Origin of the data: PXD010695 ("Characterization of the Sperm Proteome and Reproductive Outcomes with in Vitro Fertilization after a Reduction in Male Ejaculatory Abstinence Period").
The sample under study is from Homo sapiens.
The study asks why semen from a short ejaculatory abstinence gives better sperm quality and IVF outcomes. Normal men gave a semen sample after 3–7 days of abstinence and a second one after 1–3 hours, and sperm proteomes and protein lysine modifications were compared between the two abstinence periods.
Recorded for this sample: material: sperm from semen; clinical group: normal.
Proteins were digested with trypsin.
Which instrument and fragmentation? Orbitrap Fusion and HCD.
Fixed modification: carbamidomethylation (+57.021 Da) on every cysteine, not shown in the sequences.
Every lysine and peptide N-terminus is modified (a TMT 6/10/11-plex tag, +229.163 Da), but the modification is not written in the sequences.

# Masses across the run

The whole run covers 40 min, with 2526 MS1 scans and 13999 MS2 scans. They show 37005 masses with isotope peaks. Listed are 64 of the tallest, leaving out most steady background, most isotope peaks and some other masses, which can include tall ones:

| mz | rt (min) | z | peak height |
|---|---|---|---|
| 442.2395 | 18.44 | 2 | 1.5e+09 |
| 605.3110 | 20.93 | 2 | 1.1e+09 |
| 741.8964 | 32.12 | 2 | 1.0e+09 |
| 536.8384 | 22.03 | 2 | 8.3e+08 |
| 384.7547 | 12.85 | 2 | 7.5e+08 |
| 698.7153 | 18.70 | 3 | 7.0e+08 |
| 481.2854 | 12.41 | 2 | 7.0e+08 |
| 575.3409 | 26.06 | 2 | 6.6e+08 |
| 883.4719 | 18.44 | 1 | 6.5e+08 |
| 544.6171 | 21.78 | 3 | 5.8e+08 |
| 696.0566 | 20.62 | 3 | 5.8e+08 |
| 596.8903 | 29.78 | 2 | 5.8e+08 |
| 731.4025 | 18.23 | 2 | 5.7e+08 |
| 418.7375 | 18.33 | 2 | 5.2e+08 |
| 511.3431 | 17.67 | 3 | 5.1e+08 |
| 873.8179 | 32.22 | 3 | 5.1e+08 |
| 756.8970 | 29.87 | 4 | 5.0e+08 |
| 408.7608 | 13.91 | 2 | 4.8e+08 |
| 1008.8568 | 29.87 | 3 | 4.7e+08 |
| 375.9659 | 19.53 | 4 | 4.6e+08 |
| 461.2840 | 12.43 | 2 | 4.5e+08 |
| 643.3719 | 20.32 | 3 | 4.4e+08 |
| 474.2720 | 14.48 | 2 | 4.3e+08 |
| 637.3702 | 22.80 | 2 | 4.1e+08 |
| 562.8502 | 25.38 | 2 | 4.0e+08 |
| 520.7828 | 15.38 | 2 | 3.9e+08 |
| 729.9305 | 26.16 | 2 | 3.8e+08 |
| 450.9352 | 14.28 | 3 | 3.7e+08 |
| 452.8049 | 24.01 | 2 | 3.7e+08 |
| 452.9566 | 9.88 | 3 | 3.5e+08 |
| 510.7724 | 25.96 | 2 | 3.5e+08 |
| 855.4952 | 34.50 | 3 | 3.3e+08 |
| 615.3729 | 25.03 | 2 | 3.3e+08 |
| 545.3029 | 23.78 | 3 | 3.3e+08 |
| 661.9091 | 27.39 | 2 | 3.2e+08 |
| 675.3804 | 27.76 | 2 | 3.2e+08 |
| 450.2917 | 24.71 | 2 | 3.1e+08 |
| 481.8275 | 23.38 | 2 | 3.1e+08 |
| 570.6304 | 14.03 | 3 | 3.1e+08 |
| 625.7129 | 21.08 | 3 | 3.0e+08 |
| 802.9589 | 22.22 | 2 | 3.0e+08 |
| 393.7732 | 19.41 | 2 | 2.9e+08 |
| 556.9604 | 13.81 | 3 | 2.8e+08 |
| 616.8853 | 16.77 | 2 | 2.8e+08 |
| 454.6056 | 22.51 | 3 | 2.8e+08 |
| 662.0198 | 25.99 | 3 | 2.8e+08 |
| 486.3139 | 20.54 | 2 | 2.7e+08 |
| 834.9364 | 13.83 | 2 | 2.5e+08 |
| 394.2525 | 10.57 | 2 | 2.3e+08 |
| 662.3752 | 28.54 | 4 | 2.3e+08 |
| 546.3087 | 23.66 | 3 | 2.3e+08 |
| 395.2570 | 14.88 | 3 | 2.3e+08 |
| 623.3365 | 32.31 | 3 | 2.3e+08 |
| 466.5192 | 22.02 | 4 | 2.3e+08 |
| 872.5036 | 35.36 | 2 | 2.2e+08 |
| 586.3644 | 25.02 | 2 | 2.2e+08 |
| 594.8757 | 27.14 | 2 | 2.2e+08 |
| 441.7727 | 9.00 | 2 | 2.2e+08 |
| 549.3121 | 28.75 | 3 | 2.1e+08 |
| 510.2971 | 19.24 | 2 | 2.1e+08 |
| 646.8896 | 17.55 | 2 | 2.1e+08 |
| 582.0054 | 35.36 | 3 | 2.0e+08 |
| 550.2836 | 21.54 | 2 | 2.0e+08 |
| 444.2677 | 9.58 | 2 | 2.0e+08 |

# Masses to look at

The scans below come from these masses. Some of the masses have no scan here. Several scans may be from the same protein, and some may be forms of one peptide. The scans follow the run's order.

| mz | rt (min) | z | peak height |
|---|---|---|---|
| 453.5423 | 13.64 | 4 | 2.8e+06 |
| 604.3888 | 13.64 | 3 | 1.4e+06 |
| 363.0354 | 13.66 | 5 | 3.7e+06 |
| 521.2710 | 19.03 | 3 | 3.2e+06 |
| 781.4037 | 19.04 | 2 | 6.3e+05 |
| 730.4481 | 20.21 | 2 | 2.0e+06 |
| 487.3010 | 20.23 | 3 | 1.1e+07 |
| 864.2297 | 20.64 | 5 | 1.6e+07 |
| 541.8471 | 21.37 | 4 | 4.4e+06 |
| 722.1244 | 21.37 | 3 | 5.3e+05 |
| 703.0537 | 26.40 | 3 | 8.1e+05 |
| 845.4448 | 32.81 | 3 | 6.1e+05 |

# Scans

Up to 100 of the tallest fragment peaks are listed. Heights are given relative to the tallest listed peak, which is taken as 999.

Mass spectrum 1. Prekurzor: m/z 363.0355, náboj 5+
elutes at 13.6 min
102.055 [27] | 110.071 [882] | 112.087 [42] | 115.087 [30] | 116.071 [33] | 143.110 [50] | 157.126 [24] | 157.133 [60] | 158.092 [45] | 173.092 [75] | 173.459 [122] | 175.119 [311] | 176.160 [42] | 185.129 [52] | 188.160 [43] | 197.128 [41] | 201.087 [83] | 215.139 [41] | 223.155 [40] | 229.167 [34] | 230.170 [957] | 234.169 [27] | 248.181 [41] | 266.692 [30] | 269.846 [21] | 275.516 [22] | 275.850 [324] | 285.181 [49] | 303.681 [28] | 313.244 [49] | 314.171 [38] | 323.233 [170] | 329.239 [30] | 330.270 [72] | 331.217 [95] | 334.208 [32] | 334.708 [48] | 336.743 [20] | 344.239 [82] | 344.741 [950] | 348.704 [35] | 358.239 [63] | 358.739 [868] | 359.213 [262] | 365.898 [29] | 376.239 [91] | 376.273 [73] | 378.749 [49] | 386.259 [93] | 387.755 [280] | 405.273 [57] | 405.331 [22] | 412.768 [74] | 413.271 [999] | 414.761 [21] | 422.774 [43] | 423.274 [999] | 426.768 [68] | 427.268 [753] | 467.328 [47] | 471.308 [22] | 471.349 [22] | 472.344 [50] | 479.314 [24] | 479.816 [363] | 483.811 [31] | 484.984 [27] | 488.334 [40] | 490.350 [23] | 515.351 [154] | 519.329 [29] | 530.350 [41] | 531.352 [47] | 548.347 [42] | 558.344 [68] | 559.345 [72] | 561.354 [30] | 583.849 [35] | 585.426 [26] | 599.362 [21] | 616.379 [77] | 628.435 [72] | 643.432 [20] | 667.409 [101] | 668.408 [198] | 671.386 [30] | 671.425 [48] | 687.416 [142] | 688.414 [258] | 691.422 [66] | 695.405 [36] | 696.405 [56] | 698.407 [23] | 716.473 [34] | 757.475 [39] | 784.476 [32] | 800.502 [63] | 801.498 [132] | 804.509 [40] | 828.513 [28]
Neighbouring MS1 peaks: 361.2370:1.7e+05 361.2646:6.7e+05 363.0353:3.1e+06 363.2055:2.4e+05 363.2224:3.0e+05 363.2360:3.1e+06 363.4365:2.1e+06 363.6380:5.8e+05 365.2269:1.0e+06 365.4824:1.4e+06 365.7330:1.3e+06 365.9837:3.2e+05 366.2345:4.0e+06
Peptide candidates:
* EKHLAEIKR [99%]
From: Tumor protein D52 (TPD52, P55327)
Interpreted peaks: 102.055 -> imm E; 110.071 -> imm H; 112.087 -> imm R-17; 157.133 -> internal LA-28; 158.092 -> y_1-17; 173.092 -> internal AE-28; 175.119 -> y_1; 185.129 -> internal LA; 201.087 -> internal AE; 230.170 -> cleaved tag; 266.692 -> y_2(2+); 285.181 -> b_3(3+); 314.171 -> internal LAE; 323.233 -> y_3(2+); 331.217 -> a_1; 358.739 -> b_2(2+); 359.213 -> b_1; 365.898 -> y_7(3+); 378.749 -> y_4-18(2+); 387.755 -> y_4(2+); 414.761 -> y_5-17(2+); 423.274 -> y_5(2+); 427.268 -> b_3(2+); 471.349 -> internal IK; 479.816 -> y_6(2+); 483.811 -> b_4(2+); 484.984 -> y_8(3+); 515.351 -> y_2-17; 519.329 -> b_5(2+); 548.347 -> y_7(2+); 583.849 -> b_6(2+); 628.435 -> y_3-17; 671.425 -> internal AEIK; 716.473 -> b_2; 757.475 -> y_4-17; 828.513 -> y_5-17

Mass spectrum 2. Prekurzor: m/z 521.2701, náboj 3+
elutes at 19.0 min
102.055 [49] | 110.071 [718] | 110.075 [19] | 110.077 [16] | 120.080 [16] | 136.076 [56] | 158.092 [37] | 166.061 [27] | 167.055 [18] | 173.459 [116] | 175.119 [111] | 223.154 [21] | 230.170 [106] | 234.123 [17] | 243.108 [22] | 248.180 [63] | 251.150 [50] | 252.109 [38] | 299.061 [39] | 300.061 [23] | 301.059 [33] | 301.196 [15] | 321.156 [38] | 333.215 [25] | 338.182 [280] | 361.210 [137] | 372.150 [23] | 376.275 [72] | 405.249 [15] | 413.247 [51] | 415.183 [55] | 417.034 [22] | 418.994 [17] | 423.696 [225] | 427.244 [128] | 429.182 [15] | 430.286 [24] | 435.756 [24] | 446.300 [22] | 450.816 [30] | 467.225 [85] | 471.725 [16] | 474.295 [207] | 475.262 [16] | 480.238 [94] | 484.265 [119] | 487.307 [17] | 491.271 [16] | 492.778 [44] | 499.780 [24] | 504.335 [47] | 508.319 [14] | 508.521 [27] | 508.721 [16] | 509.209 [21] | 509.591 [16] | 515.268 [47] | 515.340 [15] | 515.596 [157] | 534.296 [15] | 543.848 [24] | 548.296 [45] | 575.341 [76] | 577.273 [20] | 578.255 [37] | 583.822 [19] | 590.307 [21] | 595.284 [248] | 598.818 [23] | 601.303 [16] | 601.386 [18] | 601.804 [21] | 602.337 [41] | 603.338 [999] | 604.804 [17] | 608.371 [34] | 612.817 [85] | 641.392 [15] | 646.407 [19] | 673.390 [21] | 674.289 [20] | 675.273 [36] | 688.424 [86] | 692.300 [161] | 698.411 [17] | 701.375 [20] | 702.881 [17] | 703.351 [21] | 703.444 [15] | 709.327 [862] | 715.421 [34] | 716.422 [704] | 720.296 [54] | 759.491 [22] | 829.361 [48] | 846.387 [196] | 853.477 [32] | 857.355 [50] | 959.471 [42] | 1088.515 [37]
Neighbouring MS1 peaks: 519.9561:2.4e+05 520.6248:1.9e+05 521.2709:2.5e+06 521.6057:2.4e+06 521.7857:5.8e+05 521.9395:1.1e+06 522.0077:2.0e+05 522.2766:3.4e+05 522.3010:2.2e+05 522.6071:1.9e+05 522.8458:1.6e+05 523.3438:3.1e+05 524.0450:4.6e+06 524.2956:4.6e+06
Peptide candidates:
* MIELHNQEYR [99%]
From: Procathepsin L (CTSL, P07711)
Interpreted peaks: 102.055 -> imm E; 110.071 -> imm H; 136.076 -> imm Y; 158.092 -> y_1-17; 175.119 -> y_1; 223.154 -> internal LH-28; 230.170 -> cleaved tag; 243.108 -> internal NQ; 251.150 -> internal LH; 252.109 -> internal HN; 321.156 -> y_2-17; 333.215 -> a_1; 338.182 -> y_2; 361.210 -> b_1; 372.150 -> internal NQE; 415.183 -> y_6-17(2+); 423.696 -> y_6(2+); 427.244 -> b_5(2+); 446.300 -> a_2; 467.225 -> y_3; 471.725 -> y_7-17(2+); 474.295 -> b_2; 475.262 -> b_6-18(2+); 480.238 -> y_7(2+); 484.265 -> b_6(2+); 509.209 -> internal HNQE; 515.268 -> parent-18(3+); 515.596 -> parent-17(3+); 548.296 -> b_7(2+); 575.341 -> a_3; 577.273 -> y_4-18; 578.255 -> y_4-17; 595.284 -> y_4; 601.303 -> y_9(2+); 601.804 -> y_9(2+) isotope; 603.338 -> b_3; 612.817 -> b_8(2+); 688.424 -> a_4; 692.300 -> y_5-17; 698.411 -> b_4-18; 709.327 -> y_5; 716.422 -> b_4; 829.361 -> y_6-17; 846.387 -> y_6; 853.477 -> b_5; 959.471 -> y_7; 1088.515 -> y_8

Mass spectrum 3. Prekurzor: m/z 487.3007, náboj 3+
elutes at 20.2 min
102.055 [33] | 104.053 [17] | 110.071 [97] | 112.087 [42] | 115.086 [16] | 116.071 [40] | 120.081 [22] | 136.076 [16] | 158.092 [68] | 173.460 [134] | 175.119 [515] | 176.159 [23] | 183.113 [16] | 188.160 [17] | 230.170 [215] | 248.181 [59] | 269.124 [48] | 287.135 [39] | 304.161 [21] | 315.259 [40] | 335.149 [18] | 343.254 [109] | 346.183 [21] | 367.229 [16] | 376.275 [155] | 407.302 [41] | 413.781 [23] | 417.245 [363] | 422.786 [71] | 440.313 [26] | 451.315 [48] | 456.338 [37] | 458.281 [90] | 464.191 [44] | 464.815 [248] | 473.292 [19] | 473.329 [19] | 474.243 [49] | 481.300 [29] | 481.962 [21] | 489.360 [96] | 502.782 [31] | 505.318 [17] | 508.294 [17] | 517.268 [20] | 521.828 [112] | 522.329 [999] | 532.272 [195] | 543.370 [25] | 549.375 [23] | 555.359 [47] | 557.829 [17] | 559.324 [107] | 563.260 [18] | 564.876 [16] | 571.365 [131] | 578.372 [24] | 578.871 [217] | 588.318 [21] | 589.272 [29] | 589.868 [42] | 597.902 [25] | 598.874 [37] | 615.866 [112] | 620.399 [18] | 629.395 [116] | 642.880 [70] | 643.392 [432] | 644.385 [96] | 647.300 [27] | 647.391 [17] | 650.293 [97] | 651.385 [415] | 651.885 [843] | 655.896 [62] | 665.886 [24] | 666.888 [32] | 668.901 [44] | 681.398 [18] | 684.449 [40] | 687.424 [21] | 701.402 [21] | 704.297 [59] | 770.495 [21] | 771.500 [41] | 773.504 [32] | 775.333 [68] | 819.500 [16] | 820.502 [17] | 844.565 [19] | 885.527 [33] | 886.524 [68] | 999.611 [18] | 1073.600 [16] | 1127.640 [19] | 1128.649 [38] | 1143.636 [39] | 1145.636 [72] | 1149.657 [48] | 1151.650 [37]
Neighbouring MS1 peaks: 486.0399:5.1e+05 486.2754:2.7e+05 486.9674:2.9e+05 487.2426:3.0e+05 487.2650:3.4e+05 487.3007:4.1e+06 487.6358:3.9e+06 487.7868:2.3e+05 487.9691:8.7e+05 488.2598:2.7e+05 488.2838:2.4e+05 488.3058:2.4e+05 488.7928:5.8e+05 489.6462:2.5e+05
Peptide candidates:
* LIKDDIER [99%]
From: Pyridoxal-dependent decarboxylase domain-containing protein 1 (PDXDC1, Q6P996) (or a close relative)
Interpreted peaks: 102.055 -> imm E; 112.087 -> imm R-17; 158.092 -> y_1-17; 175.119 -> y_1; 230.170 -> cleaved tag; 287.135 -> y_2-17; 304.161 -> y_2; 315.259 -> a_1; 343.254 -> b_1; 407.302 -> b_3(2+); 417.245 -> y_3; 456.338 -> b_2; 464.815 -> b_4(2+); 473.292 -> internal KD; 481.300 -> parent-18(3+); 502.782 -> y_6(2+); 522.329 -> b_5(2+); 532.272 -> y_4; 559.324 -> y_7(2+); 578.871 -> b_6(2+); 588.318 -> internal KDD; 643.392 -> b_7(2+); 647.300 -> y_5; 701.402 -> internal IKDD

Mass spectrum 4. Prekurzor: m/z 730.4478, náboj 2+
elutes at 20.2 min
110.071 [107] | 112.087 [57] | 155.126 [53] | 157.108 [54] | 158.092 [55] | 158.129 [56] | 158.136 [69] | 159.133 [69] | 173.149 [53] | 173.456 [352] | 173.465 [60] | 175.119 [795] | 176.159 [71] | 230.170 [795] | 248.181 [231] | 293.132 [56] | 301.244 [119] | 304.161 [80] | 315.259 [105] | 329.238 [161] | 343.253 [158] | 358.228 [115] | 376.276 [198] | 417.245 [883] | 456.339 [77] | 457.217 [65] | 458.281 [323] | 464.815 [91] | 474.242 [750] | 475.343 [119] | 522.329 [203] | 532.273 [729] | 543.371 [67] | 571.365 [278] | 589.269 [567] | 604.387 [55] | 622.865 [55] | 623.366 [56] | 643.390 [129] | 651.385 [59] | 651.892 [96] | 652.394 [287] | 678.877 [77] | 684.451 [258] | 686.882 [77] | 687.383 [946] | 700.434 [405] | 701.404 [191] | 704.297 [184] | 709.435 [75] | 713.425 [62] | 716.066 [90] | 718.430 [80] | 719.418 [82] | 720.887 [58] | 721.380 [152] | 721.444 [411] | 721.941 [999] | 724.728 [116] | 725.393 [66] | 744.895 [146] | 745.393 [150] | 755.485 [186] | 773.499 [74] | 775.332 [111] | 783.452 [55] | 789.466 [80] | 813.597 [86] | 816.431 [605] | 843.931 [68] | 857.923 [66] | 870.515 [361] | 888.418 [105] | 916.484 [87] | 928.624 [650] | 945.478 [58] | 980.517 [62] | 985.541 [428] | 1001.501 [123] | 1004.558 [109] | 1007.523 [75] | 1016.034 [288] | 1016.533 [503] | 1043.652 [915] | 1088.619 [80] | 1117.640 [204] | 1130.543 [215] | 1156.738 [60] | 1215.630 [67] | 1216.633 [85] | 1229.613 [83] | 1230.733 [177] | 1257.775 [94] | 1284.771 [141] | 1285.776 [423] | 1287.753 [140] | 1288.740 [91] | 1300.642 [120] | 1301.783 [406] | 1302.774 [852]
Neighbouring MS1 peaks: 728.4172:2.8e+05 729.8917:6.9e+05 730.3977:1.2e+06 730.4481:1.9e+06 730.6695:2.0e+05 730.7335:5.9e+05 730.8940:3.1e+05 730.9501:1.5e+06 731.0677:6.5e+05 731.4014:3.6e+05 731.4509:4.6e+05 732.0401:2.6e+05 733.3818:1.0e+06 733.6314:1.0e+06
The same neutral mass as scan 3, in a different charge state and at about the same time. Recurring here: that scan's b_2, b_4(2+), b_5(2+), b_7(2+), y_1, y_2, y_3 and y_4.
Peptide candidates:
* LIKDDIER [99%]
From: Pyridoxal-dependent decarboxylase domain-containing protein 1 (PDXDC1, Q6P996) (or a close relative)
Interpreted peaks: 112.087 -> imm R-17; 157.108 -> y_1-18; 158.092 -> y_1-17; 175.119 -> y_1; 230.170 -> cleaved tag; 304.161 -> y_2; 315.259 -> a_1; 343.253 -> b_1; 417.245 -> y_3; 456.339 -> b_2; 464.815 -> b_4(2+); 522.329 -> b_5(2+); 532.273 -> y_4; 643.390 -> b_7(2+); 701.404 -> internal IKDD; 721.444 -> parent-18(2+); 721.941 -> parent-17(2+); 813.597 -> b_3; 928.624 -> b_4; 1004.558 -> y_6; 1043.652 -> b_5; 1117.640 -> y_7; 1156.738 -> b_6; 1257.775 -> a_7; 1285.776 -> b_7

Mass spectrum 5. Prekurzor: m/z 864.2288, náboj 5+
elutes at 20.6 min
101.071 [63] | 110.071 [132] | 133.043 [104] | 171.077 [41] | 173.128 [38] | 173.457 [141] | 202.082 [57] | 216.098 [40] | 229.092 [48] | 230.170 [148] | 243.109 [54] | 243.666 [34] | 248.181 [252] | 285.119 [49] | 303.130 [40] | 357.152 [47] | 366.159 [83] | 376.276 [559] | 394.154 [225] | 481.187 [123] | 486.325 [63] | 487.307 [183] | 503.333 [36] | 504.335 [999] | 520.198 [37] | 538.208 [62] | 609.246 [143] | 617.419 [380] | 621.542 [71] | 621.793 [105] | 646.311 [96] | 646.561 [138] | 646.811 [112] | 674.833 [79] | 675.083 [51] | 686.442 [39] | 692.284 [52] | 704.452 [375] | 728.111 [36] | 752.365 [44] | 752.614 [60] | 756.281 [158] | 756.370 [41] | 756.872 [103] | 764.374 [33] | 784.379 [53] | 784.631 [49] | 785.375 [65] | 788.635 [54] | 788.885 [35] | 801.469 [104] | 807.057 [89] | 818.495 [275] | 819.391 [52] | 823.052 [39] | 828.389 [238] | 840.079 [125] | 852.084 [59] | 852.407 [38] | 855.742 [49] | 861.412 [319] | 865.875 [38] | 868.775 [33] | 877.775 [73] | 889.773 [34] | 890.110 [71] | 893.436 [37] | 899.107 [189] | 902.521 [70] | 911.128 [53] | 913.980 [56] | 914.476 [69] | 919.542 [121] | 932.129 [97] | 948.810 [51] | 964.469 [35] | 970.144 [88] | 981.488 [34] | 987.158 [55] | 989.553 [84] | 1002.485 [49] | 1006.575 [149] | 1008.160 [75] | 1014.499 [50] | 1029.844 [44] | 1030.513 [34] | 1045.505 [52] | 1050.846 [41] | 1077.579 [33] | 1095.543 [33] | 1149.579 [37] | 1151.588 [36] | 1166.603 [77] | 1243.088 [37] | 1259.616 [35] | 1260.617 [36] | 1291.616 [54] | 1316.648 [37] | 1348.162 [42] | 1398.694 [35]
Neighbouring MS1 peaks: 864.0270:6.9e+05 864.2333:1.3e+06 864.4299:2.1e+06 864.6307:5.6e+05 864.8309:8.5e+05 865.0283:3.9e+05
Peptide candidates: none found

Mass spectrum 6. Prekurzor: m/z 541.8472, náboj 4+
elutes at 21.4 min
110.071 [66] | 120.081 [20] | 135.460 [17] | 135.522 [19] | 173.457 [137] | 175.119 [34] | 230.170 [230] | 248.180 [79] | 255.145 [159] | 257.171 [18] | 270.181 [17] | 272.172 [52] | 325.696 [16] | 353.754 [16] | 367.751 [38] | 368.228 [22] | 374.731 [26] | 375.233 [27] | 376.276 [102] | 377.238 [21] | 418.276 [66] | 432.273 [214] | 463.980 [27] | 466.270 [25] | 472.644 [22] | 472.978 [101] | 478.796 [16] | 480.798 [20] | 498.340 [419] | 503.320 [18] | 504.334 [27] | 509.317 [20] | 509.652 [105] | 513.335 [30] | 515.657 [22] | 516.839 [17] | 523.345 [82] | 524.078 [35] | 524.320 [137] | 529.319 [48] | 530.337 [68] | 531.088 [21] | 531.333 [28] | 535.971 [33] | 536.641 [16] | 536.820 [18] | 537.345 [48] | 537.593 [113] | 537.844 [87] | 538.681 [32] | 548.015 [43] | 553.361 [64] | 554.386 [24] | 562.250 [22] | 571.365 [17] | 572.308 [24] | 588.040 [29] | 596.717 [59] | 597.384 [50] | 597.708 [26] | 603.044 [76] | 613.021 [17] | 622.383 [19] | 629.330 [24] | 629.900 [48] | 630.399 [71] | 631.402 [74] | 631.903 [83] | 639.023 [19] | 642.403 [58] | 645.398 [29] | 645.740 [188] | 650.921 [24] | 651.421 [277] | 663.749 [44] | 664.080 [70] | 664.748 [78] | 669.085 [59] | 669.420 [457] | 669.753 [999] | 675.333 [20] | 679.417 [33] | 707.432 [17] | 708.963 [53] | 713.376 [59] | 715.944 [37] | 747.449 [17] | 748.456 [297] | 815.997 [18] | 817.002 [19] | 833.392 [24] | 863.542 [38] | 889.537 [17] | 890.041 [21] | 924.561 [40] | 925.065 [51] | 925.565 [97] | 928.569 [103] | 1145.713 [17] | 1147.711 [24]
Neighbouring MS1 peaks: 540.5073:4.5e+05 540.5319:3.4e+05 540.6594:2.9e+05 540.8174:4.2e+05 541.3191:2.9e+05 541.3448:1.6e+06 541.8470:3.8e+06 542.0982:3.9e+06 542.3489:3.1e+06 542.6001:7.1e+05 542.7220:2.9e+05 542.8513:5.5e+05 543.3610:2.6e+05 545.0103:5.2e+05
Peptide candidates:
* FKEPVKPQFK [99%]
From: Cilia- and flagella-associated protein 47 (CFAP47, Q6ZTR5)
Interpreted peaks: 120.081 -> imm F; 230.170 -> cleaved tag; 367.751 -> b_2(2+); 374.731 -> y_4(2+); 376.276 -> y_1; 377.238 -> b_1; 432.273 -> b_3(2+); 472.978 -> b_6(3+); 480.798 -> b_4(2+); 523.345 -> y_2; 530.337 -> b_5(2+); 537.345 -> parent-18(4+); 537.593 -> parent-17(4+); 537.844 -> parent-17(4+) isotope; 548.015 -> b_8(3+); 553.361 -> y_5(2+); 554.386 -> internal PVK; 596.717 -> y_9(3+); 651.421 -> y_7(2+); 707.432 -> y_8-17(2+); 708.963 -> b_6(2+); 715.944 -> y_8(2+); 748.456 -> y_4; 863.542 -> b_3

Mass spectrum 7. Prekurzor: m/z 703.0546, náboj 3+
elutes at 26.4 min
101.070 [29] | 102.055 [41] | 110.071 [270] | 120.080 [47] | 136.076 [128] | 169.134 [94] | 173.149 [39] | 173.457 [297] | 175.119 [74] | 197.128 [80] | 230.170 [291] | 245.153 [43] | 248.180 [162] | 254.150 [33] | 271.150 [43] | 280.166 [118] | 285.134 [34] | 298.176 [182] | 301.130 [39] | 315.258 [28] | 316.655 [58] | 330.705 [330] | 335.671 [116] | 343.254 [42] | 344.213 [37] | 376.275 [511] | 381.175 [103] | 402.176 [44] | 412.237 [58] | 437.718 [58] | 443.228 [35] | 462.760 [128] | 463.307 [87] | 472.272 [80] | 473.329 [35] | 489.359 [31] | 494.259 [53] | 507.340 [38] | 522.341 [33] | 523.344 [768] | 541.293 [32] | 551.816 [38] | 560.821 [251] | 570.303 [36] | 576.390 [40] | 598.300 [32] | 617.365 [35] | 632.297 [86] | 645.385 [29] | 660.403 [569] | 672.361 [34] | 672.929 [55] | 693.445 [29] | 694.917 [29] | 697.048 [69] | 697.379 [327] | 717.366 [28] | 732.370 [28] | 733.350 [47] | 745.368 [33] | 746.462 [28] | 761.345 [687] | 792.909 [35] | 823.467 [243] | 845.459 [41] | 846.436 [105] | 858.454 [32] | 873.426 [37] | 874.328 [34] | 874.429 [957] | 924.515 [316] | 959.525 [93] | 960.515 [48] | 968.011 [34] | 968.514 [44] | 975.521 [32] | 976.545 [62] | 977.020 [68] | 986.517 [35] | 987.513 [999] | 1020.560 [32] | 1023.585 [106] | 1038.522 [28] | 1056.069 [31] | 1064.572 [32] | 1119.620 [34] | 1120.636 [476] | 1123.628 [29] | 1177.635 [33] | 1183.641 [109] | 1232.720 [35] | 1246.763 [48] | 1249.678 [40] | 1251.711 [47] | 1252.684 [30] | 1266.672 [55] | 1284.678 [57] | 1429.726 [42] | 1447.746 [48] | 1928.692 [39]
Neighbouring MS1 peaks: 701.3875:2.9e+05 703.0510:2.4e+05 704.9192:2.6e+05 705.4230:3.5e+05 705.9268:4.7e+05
Peptide candidates:
* NQCELLPVTYHFK [99%]
From: Cilia- and flagella-associated protein 47 (CFAP47, Q6ZTR5)
Interpreted peaks: 101.070 -> imm Q; 102.055 -> imm E; 110.071 -> imm H; 120.080 -> imm F; 136.076 -> imm Y; 169.134 -> internal PV-28; 197.128 -> internal PV; 230.170 -> cleaved tag; 280.166 -> internal PVT-18; 285.134 -> internal HF; 298.176 -> internal PVT; 301.130 -> internal YH; 330.705 -> y_3(2+); 344.213 -> b_1; 376.275 -> y_1; 402.176 -> internal TYH; 412.237 -> y_4(2+); 462.760 -> y_5(2+); 472.272 -> b_2; 523.344 -> y_2; 551.816 -> y_7-18(2+); 560.821 -> y_7(2+); 598.300 -> internal PVTYH; 617.365 -> y_8(2+); 632.297 -> b_3; 660.403 -> y_3; 697.048 -> parent-18(3+); 697.379 -> parent-17(3+); 733.350 -> a_4; 745.368 -> internal PVTYHF; 761.345 -> b_4; 792.909 -> b_11(2+); 823.467 -> y_4; 846.436 -> a_5; 874.429 -> b_5; 924.515 -> y_5; 987.513 -> b_6; 1023.585 -> y_6; 1120.636 -> y_7; 1183.641 -> b_8; 1266.672 -> b_9-18; 1284.678 -> b_9; 1429.726 -> b_10-18; 1447.746 -> b_10

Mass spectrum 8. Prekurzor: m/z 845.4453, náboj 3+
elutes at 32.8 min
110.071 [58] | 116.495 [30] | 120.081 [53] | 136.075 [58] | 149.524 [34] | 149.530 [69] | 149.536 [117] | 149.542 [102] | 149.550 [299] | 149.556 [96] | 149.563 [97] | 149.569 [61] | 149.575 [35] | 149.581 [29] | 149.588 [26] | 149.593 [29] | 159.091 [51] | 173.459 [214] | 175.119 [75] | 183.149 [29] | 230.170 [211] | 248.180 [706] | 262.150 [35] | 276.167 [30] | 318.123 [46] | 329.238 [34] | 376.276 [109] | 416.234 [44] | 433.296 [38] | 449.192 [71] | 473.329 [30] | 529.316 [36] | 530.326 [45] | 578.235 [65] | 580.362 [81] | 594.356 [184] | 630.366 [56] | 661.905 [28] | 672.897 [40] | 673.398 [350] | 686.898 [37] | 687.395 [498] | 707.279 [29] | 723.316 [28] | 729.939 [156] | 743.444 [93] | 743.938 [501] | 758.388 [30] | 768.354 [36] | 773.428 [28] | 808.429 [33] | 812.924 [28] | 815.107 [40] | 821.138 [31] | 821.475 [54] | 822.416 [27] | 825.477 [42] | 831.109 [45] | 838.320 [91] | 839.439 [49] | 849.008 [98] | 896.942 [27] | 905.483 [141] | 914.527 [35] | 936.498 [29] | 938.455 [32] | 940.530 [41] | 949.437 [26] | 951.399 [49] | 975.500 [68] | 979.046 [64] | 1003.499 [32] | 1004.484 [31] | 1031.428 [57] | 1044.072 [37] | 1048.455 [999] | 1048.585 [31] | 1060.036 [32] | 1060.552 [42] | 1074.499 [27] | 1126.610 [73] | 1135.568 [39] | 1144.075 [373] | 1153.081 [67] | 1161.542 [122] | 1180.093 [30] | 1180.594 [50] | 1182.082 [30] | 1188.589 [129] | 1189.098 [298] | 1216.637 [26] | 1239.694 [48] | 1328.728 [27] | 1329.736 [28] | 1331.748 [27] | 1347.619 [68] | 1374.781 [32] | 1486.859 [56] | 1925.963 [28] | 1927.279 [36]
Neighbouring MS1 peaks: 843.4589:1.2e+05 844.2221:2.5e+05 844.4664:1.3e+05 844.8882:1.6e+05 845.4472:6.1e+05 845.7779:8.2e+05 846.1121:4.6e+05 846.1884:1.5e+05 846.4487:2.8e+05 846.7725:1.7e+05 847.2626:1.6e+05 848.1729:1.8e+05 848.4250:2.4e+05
Peptide candidates: none found

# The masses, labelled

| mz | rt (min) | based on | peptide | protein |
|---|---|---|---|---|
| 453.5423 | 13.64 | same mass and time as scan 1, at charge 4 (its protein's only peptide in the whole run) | EKHLAEIKR | TPD52 (rests on one peptide) |
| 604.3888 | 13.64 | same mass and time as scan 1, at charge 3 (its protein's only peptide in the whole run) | EKHLAEIKR | TPD52 (rests on one peptide) |
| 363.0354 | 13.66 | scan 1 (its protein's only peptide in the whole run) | EKHLAEIKR | TPD52 (rests on one peptide) |
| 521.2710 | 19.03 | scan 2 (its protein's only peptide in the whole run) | MIELHNQEYR | CTSL (rests on one peptide) |
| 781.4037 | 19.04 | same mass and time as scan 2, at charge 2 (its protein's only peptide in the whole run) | MIELHNQEYR | CTSL (rests on one peptide) |
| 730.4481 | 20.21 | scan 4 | LIKDDIER | PDXDC1 (or a close relative) |
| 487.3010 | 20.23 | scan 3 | LIKDDIER | PDXDC1 (or a close relative) |
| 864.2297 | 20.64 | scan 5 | unassigned | - |
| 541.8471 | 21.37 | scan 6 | FKEPVKPQFK | CFAP47 |
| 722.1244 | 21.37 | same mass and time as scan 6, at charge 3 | FKEPVKPQFK | CFAP47 |
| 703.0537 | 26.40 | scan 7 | NQCELLPVTYHFK | CFAP47 |
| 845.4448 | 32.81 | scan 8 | unassigned | - |

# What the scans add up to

- Scans 6 and 7: 2 peptides of Cilia- and flagella-associated protein 47 (CFAP47, Q6ZTR5). These scans cover residues 76-85 and 438-450 of its 3187 residues.